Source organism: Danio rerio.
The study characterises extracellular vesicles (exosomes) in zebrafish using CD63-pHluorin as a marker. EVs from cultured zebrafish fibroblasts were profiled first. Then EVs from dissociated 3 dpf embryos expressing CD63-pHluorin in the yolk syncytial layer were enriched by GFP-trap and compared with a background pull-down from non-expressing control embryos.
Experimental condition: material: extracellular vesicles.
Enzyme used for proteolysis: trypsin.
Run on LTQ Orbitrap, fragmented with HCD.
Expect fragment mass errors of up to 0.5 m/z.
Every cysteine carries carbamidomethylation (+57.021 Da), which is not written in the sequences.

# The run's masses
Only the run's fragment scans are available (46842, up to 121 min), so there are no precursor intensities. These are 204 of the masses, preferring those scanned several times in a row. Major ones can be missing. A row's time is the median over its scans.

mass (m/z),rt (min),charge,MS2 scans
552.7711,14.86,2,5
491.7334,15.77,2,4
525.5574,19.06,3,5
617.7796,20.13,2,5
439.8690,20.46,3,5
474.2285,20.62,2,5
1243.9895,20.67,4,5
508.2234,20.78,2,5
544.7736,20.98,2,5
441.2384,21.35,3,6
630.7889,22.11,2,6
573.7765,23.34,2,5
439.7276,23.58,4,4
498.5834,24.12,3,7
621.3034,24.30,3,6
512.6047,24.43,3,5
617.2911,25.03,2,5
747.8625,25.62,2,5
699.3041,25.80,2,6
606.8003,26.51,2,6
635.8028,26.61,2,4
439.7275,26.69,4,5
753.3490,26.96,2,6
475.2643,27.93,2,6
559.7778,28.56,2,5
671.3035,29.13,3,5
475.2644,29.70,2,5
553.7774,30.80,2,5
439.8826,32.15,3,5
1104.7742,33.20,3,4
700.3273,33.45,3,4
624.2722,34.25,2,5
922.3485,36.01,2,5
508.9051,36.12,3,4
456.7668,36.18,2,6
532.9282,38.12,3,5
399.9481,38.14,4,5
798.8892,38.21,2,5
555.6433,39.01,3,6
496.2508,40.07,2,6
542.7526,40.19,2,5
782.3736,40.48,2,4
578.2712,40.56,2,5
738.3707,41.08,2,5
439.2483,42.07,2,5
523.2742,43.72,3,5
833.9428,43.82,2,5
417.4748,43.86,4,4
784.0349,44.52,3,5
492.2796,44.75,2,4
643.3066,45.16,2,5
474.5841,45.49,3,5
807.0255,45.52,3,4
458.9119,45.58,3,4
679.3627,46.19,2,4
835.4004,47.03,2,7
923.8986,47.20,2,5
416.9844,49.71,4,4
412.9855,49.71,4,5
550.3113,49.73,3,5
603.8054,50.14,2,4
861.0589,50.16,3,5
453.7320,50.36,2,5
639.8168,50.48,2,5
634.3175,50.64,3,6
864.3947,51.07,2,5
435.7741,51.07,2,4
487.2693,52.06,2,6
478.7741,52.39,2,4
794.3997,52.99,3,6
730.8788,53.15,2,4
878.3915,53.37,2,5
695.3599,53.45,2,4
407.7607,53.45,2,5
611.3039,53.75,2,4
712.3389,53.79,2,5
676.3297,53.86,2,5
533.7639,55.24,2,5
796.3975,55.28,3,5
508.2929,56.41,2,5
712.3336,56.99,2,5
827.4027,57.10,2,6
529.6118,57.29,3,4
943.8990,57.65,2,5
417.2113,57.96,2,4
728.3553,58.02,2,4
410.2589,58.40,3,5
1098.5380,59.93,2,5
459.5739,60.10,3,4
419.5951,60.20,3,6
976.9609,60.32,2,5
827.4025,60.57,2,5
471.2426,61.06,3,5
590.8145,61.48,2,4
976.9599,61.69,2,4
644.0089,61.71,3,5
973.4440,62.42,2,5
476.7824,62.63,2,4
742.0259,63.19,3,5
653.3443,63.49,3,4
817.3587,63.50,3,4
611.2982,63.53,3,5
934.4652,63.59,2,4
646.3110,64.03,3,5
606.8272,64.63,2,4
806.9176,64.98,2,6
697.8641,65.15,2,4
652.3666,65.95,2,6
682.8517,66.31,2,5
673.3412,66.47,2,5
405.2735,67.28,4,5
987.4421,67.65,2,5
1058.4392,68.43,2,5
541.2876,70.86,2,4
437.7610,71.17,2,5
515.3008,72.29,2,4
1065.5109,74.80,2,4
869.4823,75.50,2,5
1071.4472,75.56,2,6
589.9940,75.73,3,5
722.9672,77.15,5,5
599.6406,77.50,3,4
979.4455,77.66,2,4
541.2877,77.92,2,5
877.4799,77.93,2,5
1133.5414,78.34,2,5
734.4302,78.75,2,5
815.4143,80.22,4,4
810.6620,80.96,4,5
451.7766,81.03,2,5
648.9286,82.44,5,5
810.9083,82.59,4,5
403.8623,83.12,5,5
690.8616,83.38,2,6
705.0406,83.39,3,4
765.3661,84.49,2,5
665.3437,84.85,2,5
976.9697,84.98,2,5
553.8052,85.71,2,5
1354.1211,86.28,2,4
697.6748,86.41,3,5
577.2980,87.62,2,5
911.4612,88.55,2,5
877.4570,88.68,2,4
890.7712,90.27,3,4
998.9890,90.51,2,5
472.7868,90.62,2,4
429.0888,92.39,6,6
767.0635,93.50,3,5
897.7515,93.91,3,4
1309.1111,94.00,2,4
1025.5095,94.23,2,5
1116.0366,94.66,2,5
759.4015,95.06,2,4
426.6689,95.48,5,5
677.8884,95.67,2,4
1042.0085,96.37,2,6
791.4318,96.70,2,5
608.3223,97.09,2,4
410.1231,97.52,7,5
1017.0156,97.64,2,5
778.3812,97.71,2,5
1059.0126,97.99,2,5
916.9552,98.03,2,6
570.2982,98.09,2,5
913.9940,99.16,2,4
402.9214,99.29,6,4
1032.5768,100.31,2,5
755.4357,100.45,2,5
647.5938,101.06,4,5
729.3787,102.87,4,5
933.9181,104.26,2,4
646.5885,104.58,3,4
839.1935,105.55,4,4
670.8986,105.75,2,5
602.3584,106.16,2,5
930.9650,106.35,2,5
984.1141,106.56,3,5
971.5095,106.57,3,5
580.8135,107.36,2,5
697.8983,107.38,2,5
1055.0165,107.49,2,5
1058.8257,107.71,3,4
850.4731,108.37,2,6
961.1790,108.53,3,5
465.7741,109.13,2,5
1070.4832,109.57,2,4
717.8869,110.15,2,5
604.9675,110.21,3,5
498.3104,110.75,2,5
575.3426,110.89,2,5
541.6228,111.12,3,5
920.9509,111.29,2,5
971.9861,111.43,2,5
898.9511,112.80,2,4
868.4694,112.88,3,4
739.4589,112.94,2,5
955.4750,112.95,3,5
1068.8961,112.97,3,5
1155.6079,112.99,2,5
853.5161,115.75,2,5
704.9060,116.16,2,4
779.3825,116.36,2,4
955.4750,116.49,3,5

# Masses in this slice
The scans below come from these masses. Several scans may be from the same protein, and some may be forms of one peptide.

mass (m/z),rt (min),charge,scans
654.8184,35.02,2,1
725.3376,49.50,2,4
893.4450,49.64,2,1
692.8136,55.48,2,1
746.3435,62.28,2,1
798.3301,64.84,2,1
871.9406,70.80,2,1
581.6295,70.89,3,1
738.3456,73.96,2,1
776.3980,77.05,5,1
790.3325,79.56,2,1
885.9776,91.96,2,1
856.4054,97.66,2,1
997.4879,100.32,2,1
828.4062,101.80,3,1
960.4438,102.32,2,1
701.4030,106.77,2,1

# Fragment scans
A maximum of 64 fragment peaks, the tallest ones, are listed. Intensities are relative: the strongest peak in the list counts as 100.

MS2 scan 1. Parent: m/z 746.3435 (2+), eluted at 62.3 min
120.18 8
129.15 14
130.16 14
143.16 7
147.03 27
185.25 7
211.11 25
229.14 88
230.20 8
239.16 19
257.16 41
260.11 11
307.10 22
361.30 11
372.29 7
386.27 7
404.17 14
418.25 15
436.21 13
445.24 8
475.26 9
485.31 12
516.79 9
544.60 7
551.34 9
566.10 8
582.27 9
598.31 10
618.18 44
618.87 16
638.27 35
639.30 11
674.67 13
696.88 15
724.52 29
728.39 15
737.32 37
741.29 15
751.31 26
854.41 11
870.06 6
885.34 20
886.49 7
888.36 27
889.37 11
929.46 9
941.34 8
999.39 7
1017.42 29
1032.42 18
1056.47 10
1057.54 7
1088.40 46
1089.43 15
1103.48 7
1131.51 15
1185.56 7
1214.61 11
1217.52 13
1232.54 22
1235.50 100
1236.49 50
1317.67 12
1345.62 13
Annotation:
1235.50	y10
229.14	a2
1236.49	y10 isotope
1088.40	y9
618.18	y10 2+
257.16	b2
737.32	precursor-H2O 2+
638.27	y5
1017.42	y8
888.36	y7
147.03	y1
751.31	y6
307.10	y2
239.16	b2-H2O
1089.43	y9 isotope
741.29	b6
404.17	b3
129.15	y1-H2O
1345.62	b11
436.21	y3
1217.52	y10-H2O
639.30	y5 isotope
854.41	b7
889.37	y7 isotope
1056.47	b9
475.26	b4
120.18	imm. F
941.34	b8
1185.56	b10
1057.54	b9 isotope
999.39	y8-H2O
386.27	b3-H2O
544.60	y9 2+
Top hit: [Acetyl]-TIFAEHISDECK, leaning, 75%
Source protein: Large ribosomal subunit protein uL3 (rpl3, Q6Q418), if the peptide is right

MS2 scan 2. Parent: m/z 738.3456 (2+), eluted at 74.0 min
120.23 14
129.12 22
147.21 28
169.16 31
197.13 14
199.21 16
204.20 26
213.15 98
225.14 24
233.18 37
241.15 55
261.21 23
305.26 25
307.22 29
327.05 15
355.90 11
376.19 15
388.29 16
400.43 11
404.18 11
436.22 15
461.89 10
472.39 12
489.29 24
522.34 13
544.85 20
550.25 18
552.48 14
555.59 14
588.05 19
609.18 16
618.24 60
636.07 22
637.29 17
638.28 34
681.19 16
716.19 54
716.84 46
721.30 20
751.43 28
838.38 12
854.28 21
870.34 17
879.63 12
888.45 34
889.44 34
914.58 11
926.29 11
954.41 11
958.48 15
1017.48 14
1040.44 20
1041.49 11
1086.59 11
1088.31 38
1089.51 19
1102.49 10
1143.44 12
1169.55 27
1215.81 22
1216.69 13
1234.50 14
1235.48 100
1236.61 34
Annotation:
1235.48	y10
213.15	a2
618.24	y10 2+
241.15	b2
1088.31	y9
888.45	y7
638.28	y5
1236.61	y10 isotope
307.22	y2
751.43	y6
147.21	y1
1169.55	b10
129.12	y1-H2O
1040.44	b9
544.85	y9 2+
388.29	b3
376.19	y6 2+
436.22	y3
120.23	imm. F
1017.48	y8
838.38	b7
1041.49	b9 isotope
Top hit: [Delta:H(2)C(2)]-TIFAEHISDECK, leaning, 75%
Source protein: Large ribosomal subunit protein uL3 (rpl3, Q6Q418), if the peptide is right

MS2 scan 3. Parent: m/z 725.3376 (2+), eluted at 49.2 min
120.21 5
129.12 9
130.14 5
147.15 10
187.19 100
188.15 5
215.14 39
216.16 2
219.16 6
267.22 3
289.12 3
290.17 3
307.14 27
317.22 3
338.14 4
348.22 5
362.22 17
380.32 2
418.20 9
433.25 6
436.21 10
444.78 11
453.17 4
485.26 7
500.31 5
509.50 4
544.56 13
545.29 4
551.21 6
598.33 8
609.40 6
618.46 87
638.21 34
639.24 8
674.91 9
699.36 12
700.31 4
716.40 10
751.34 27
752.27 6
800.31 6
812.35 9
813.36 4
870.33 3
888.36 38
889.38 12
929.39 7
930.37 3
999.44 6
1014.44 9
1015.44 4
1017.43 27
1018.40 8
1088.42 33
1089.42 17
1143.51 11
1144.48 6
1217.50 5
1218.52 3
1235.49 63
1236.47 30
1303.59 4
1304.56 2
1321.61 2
Annotation:
187.19	a2
618.46	y10 2+
1235.49	y10
215.14	b2
888.36	y7
638.21	y5
1088.42	y9
1236.47	y10 isotope
751.34	y6
1017.43	y8
307.14	y2
1089.42	y9 isotope
362.22	b3
699.36	b6
889.38	y7 isotope
1143.51	b10
444.78	y7 2+
436.21	y3
147.15	y1
716.40	precursor-H2O 2+
674.91	y11 2+
1014.44	b9
812.35	b7
129.12	y1-H2O
418.20	y3-H2O
639.24	y5 isotope
1018.40	y8 isotope
433.25	b4
551.21	y4
752.27	y6 isotope
1144.48	b10 isotope
999.44	y8-H2O
1217.50	y10-H2O
120.21	imm. F
1015.44	b9 isotope
813.36	b7 isotope
1303.59	b11
700.31	b6 isotope
870.33	y7-H2O
289.12	y2-H2O
1304.56	b11 isotope
Top hit: TIFAEHISDECK, confident, 99%
Source protein: Large ribosomal subunit protein uL3 (rpl3, Q6Q418)

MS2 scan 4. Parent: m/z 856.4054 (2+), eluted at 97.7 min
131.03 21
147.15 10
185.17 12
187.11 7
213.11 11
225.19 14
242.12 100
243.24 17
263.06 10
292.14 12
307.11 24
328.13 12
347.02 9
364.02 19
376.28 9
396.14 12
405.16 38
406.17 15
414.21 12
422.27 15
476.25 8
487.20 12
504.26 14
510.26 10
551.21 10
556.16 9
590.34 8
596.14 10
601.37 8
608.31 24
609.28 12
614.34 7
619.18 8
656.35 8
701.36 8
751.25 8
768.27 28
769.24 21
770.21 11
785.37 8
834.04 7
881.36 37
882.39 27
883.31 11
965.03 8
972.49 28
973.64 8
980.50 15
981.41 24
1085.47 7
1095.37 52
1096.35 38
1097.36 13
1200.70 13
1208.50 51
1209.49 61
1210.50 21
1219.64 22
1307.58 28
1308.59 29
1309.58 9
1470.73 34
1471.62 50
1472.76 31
Annotation:
242.12	b2
1095.37	y9
1208.50	y10
1096.35	y9 isotope
405.16	b3
881.36	y7
1470.73	y12
768.27	y6
1307.58	y11
307.11	y2
608.31	y5
422.27	y3
980.50	y8
225.19	b2-NH3
504.26	b4
487.20	b4-NH3
609.28	y5 isotope
147.15	y1
551.21	y4
476.25	a4
751.25	y6-NH3
Top hit: IQYVLDVLCGEDCK, confident, 99%
Source protein: Si:ch211-286o17.1 (si:ch211-286o17.1, A0A0R4IT40)

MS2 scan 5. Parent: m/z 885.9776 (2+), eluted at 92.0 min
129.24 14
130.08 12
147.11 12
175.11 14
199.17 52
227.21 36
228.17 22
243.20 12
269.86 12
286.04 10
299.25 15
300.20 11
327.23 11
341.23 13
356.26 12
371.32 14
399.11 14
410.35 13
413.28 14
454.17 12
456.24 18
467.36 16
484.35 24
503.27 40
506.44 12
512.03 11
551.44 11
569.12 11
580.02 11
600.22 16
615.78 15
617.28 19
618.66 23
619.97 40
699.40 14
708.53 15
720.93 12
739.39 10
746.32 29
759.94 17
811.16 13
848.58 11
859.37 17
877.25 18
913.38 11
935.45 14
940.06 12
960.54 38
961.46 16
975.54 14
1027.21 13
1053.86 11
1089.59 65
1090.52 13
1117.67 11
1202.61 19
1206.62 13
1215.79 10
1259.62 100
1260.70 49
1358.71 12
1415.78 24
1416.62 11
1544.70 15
Annotation:
1259.62	y12
1089.59	y10
199.17	a2
1260.70	y12 isotope
503.27	y5
960.54	y9
227.21	b2
746.32	y7
1415.78	y14
484.35	a5
617.28	y6
1202.61	y11
877.25	precursor-H2O 2+
859.37	y8
961.46	y9 isotope
600.22	y6-NH3
1544.70	y15
708.53	y14 2+
413.28	b4
1090.52	y10 isotope
356.26	b3
1358.71	y13
147.11	y1
551.44	b6-H2O
1416.62	y14 isotope
569.12	b6
Top hit: LLEGVGLETLENPSATK, confident, 99%
Source protein: DnaJ homolog subfamily C member 13 isoform X3 (LOC101887092, A0AC58IT53)

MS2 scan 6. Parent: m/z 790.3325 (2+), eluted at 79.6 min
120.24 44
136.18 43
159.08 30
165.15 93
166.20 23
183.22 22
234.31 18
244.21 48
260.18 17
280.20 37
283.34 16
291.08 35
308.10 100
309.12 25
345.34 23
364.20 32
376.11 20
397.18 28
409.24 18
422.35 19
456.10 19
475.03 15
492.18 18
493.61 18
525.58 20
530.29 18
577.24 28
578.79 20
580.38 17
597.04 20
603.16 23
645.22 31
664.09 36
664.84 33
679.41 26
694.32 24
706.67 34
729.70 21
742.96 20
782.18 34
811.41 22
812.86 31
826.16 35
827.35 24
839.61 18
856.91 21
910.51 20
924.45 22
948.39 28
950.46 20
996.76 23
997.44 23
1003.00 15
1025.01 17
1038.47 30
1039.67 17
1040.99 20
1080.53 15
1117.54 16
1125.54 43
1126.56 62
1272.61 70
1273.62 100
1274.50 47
Annotation:
308.10	b2
1272.61	y11
244.21	y2
1125.54	y10
280.20	a2
1038.47	y9
577.24	y5
345.34	y3
924.45	y8
Top hit: FCFSNEMSTMTPK, confident, 99%
Source protein: Transmembrane emp24 domain-containing protein 2 isoform X1 (tmed2, A0A8M9Q5S5)

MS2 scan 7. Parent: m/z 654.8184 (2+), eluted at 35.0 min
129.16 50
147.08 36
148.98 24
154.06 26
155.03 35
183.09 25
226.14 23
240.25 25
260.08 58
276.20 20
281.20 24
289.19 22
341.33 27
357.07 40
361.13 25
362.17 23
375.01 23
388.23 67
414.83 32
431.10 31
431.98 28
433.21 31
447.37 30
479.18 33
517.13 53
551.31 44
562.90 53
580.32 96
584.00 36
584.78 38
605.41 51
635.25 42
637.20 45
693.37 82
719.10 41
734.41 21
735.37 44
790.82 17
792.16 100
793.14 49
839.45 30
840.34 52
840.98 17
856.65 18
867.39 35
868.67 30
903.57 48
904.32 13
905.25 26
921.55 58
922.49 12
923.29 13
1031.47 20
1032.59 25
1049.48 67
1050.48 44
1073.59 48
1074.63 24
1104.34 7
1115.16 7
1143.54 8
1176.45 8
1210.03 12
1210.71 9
Annotation:
792.16	y7
580.32	y5
693.37	y6
1049.48	y9
388.23	b3
260.08	b2
921.55	y8
517.13	b4
605.41	y10 2+
129.16	y1-H2O
793.14	y7 isotope
1050.48	y9 isotope
147.08	y1
479.18	y4
1032.59	y9-NH3
289.19	y2-H2O
1031.47	y9-H2O
922.49	y8 isotope
Top hit: VCQEVITATCK, confident, 99%
Source protein: ADAM metallopeptidase domain 17a (adam17a, A0A2R8Q3V6)

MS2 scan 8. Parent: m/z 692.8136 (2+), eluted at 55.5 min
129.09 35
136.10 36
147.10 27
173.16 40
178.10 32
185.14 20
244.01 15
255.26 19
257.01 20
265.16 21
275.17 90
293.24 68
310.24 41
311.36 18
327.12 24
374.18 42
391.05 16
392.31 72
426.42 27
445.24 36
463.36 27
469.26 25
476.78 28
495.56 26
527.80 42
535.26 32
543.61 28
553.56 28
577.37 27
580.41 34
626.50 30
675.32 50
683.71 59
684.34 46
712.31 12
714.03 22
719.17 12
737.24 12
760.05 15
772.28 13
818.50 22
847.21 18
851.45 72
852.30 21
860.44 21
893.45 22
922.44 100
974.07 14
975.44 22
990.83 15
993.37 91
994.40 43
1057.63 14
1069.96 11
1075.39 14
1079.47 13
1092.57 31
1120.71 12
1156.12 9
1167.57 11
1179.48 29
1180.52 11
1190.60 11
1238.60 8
Annotation:
922.44	y8
993.37	y9
275.17	b2-H2O
392.31	b3
851.45	y7
293.24	b2
683.71	precursor-H2O 2+
994.40	y9 isotope
374.18	b3-H2O
310.24	y2
136.10	imm. Y
445.24	b4-H2O
129.09	y1-H2O
178.10	a1
1092.57	y10
1179.48	y11
147.10	y1
426.42	y7 2+
463.36	b4
975.44	y9-H2O
265.16	a2
852.30	y7 isotope
1075.39	b10
1057.63	b10-H2O
1180.52	y11 isotope
1238.60	b11
Top hit: [Acetyl]-YSVAAHMDGTYK, fairly confident, 85%
Source protein: Transmembrane emp24 domain-containing protein 2 isoform X1 (tmed2, A0A8M9Q5S5)

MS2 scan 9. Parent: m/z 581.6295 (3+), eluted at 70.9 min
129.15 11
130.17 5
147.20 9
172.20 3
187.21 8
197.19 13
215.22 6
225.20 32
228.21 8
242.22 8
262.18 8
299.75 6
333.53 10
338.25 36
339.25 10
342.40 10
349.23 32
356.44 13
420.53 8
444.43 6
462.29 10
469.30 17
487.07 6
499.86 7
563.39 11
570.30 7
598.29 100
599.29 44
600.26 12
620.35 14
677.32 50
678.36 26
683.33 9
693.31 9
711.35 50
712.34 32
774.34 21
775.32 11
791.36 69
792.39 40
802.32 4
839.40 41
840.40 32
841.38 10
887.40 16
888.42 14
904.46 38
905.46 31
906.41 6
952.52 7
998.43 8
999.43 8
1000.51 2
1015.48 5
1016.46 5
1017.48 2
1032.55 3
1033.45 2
Annotation:
598.29	b5
791.36	y8
677.32	y7
711.35	b6
599.29	b5 isotope
839.40	b7
792.39	y8 isotope
904.46	y9
338.25	b3
225.20	b2
349.23	y3
678.36	y7 isotope
774.34	y8-NH3
469.30	b4
620.35	y6
356.44	b6 2+
197.19	a2
129.15	y1-H2O
775.32	y8-NH3 isotope
563.39	y5
462.29	y4
147.20	y1
693.31	b6-H2O
683.33	a6
262.18	y2
420.53	b7 2+
570.30	a5
952.52	b8
299.75	b5 2+
1015.48	y10-NH3
1032.55	y10
1033.45	y10 isotope
Top hit: SHLMEIQLNGGTISDK, confident, 99%
Source protein: Large ribosomal subunit protein uL3 (rpl3, Q6Q418)

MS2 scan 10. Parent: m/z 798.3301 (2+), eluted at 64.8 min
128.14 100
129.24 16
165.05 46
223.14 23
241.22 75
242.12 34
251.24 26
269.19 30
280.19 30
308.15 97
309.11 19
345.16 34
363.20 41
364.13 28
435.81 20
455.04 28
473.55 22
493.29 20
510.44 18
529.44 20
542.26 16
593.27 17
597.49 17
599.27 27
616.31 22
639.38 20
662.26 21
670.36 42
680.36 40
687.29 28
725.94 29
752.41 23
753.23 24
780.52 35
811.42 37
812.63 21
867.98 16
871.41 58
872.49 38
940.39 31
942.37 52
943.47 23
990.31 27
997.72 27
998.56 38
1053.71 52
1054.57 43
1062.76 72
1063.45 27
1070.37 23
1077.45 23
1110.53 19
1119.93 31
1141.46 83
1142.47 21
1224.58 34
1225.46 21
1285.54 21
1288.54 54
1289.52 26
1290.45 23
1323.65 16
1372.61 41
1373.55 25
Compared with scan 6, the neutral mass is about 16.00 Da heavier. Shared peaks include scan 6's b2 and y3. Shifted by that mass: that scan's y5 to 593.27, y8 to 940.39, y10 to 1141.46, y11 to 1288.54.
Annotation:
308.15	b2
1141.46	y10
1288.54	y11
680.36	y6
811.42	y7
345.16	y3
940.39	y8
280.19	a2
455.04	b3
1289.52	y11 isotope
1142.47	y10 isotope
662.26	y6-H2O
639.38	b5-NH3
593.27	y5
542.26	b4
Top hit: FCFSNEMSTM[Oxidation]TPK, confident, 99%
Source protein: Transmembrane emp24 domain-containing protein 2 isoform X1 (tmed2, A0A8M9Q5S5)

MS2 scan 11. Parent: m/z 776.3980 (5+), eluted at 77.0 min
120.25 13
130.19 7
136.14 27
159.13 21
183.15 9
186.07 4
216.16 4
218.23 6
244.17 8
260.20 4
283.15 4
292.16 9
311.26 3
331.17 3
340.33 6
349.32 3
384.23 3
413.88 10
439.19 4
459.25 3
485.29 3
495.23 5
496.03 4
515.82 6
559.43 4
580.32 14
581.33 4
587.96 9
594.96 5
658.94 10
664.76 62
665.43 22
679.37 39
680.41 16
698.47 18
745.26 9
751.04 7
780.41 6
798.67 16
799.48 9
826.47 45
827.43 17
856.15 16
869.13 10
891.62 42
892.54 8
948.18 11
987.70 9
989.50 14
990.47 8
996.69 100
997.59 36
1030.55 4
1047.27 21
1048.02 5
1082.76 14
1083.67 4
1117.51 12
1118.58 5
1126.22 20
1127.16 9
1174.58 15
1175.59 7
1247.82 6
Annotation: -
Top hit: unknown

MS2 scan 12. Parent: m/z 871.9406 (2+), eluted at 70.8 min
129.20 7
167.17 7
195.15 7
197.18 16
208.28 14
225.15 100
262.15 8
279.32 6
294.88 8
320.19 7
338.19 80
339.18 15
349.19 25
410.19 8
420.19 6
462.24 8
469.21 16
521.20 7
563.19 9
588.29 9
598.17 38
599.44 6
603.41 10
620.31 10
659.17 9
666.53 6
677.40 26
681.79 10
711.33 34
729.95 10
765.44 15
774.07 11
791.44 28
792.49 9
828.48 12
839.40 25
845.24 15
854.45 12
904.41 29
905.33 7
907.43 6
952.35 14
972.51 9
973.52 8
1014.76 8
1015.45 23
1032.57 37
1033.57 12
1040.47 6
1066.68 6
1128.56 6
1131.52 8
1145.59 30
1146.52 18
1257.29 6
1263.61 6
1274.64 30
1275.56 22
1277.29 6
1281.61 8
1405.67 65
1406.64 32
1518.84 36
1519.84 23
The same neutral mass as scan 9, in a different charge state and at about the same time. Shared peaks include scan 9's y3, y4, y5, y6, y7, y8, y9 and y10.
Annotation:
225.15	b2
338.19	b3
1405.67	y13
598.17	b5
1032.57	y10
1518.84	y14
711.33	b6
1406.64	y13 isotope
1274.64	y12
1145.59	y11
904.41	y9
791.44	y8
677.40	y7
349.19	y3
839.40	b7
1519.84	y14 isotope
1015.45	y10-NH3
1275.56	y12 isotope
1146.52	y11 isotope
469.21	b4
197.18	a2
952.35	b8
828.48	y15 2+
1033.57	y10 isotope
620.31	y6
563.19	y5
792.49	y8 isotope
462.24	y4
262.15	y2
1281.61	b12
129.20	y1-H2O
320.19	b3-H2O
905.33	y9 isotope
1263.61	b12-H2O
1066.68	b9
1128.56	y11-NH3
Top hit: SHLMEIQLNGGTISDK, confident, 99%
Source protein: Large ribosomal subunit protein uL3 (rpl3, Q6Q418)

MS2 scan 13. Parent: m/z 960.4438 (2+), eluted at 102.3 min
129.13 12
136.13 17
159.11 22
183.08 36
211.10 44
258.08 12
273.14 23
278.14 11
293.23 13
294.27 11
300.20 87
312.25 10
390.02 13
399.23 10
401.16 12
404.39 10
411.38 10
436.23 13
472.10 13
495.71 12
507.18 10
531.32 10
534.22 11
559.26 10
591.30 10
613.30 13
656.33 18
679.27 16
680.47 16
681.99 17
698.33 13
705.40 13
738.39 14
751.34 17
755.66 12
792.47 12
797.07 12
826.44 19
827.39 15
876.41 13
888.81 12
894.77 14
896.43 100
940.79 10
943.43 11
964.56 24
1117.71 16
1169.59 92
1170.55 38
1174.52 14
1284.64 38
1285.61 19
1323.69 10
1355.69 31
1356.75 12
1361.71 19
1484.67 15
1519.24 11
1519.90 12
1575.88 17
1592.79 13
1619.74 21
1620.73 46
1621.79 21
Annotation:
1169.59	y9
1284.64	y10
1170.55	y9 isotope
1355.69	y11
273.14	b3
159.11	b2
1285.61	y10 isotope
826.44	y6
136.13	imm. Y
751.34	b7
1484.67	y12
436.23	b4
698.33	y5
1356.75	y11 isotope
129.13	y1-H2O
Top hit: SANYEADPFVQEFQFK, confident, 99%
Source protein: Protein argonaute-3 (ago3a, A0AB32T697)

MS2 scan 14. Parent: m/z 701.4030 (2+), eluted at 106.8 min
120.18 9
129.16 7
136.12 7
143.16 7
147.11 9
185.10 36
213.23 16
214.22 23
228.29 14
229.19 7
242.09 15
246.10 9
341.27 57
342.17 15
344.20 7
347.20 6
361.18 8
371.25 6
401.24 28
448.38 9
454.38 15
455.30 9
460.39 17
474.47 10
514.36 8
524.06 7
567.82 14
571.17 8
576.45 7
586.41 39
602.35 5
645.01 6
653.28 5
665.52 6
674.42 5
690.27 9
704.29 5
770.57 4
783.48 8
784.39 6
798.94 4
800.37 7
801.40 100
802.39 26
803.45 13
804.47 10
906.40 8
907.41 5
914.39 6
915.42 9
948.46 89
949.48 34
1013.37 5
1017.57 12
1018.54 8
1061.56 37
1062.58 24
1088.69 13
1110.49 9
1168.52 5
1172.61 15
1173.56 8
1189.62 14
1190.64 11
Annotation:
801.40	y7
948.46	y8
341.27	b3
586.41	y10-H2O 2+
1061.56	y9
185.10	a2
949.48	y8 isotope
401.24	y7 2+
802.39	y7 isotope
1062.58	y9 isotope
460.39	y4
213.23	b2
454.38	b4
1172.61	y10-NH3
1189.62	y10
1190.64	y10 isotope
120.18	imm. F
147.11	y1
1173.56	y10-NH3 isotope
783.48	y7-H2O
129.16	y1-H2O
347.20	y3
645.01	y11 2+
704.29	y6
Top hit: LVQIFPEDISLK, confident, 99%
Source protein: Aspartyl/asparaginyl beta-hydroxylase isoform X3 (unm_hu7910, A0A2R8QJF6)

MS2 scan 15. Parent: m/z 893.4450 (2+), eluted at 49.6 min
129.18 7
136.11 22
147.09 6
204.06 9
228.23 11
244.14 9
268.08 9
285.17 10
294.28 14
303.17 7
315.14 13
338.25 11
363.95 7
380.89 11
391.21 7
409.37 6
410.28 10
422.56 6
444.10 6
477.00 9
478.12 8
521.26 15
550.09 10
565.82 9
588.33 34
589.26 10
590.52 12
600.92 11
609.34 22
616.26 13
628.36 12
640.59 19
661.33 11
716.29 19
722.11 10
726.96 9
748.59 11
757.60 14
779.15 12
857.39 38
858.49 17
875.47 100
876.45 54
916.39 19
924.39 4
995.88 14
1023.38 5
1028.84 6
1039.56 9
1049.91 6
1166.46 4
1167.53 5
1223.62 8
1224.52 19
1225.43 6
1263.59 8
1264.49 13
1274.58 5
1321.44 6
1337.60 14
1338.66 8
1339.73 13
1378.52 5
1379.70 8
Annotation: -
Top hit: unidentified

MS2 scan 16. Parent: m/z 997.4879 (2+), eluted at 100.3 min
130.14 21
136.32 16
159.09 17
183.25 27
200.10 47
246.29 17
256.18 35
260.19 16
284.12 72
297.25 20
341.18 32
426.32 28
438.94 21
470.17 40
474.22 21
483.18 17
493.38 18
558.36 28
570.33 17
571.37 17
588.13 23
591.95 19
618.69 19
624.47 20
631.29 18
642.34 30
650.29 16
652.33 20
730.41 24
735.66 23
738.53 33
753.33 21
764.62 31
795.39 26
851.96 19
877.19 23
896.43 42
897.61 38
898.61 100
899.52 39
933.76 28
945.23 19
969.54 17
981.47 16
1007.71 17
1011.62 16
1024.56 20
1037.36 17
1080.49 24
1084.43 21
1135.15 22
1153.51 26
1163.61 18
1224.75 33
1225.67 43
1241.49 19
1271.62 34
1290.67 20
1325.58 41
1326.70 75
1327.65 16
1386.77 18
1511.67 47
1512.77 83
Annotation:
1511.67	y13
200.10	b2
896.43	y8
1325.58	y12
738.53	y6
1224.75	y11
341.18	y3-H2O
558.36	y5-NH3
795.39	y7
1153.51	y10
1080.49	b9-H2O
753.33	b6-NH3
130.14	y1-NH3
474.22	y4
652.33	b5-NH3
297.25	b3
1024.56	y9
483.18	b4
246.29	y2
159.09	imm. W
Top hit: AQPWWTAEQTGYTDLVK, confident, 99%
Source protein: Aspartyl/asparaginyl beta-hydroxylase isoform X3 (unm_hu7910, A0A2R8QJF6)

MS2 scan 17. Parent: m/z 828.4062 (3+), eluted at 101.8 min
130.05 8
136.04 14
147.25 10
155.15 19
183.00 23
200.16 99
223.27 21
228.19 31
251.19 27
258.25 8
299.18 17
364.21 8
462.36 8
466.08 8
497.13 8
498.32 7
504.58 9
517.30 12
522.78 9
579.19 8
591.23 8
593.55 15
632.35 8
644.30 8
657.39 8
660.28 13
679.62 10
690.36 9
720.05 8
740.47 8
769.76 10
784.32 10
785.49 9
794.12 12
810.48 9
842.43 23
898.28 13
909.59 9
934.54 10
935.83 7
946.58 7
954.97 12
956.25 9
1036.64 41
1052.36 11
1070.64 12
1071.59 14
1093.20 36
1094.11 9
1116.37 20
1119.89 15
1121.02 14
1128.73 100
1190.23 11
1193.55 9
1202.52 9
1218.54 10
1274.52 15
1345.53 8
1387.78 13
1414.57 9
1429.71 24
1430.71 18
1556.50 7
Annotation:
1128.73	y19 2+
200.16	a2
1036.64	y17 2+
1093.20	y18 2+
228.19	b2
1429.71	y12
842.43	y7
1430.71	y12 isotope
299.18	b3
136.04	imm. Y
898.28	y15 2+
517.30	y4
1070.64	y9
954.97	y16 2+
147.25	y1
130.05	y1-NH3
632.35	y5
364.21	y6-H2O 2+
Top hit: NIALYNNNHPDFPMPIDQLEK, confident, 99%
Source protein: Cytoplasmic dynein 1 heavy chain 1 isoform X2 (dync1h1, A0AC58HM80)

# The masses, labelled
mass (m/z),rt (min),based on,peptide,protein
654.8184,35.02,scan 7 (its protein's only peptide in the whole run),VCQEVITATCK,adam17a (rests on one peptide)
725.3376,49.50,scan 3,TIFAEHISDECK,rpl3
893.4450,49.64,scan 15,no label,-
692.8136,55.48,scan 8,[Acetyl]-YSVAAHMDGTYK,tmed2
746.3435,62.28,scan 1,[Acetyl]-TIFAEHISDECK (uncertain),"rpl3, if the peptide is right"
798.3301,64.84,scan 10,FCFSNEMSTM[Oxidation]TPK,tmed2
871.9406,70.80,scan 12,SHLMEIQLNGGTISDK,rpl3
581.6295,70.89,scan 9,SHLMEIQLNGGTISDK,rpl3
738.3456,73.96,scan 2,[Delta:H(2)C(2)]-TIFAEHISDECK (uncertain),"rpl3, if the peptide is right"
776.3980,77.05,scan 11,no label,-
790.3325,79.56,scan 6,FCFSNEMSTMTPK,tmed2
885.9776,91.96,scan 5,LLEGVGLETLENPSATK,DnaJ homolog subfamily C member 13 isoform X3 (A0AC58IT53)
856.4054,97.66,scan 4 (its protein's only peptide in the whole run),IQYVLDVLCGEDCK,si:ch211-286o17.1 (rests on one peptide)
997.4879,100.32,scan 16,AQPWWTAEQTGYTDLVK,Aspartyl/asparaginyl beta-hydroxylase isoform X3 (A0A2R8QJF6)
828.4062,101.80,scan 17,NIALYNNNHPDFPMPIDQLEK,dync1h1
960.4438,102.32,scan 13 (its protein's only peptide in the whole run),SANYEADPFVQEFQFK,ago3a (rests on one peptide)
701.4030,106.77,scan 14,LVQIFPEDISLK,Aspartyl/asparaginyl beta-hydroxylase isoform X3 (A0A2R8QJF6)

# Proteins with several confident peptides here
- Scans 3, 9 and 12: 2 peptides of Large ribosomal subunit protein uL3 (rpl3, Q6Q418). These scans cover residues 104-115 and 178-193 of its 403 residues. Scans 1 and 2 may belong here too.
- Scans 6, 8 and 10: 2 peptides of Transmembrane emp24 domain-containing protein 2 isoform X1 (tmed2, A0A8M9Q5S5). These scans cover residues 80-104 of its 208 residues.
- Scans 14 and 16: 2 peptides of Aspartyl/asparaginyl beta-hydroxylase isoform X3 (unm_hu7910, A0A2R8QJF6). These scans cover residues 288-299 and 414-430 of its 600 residues.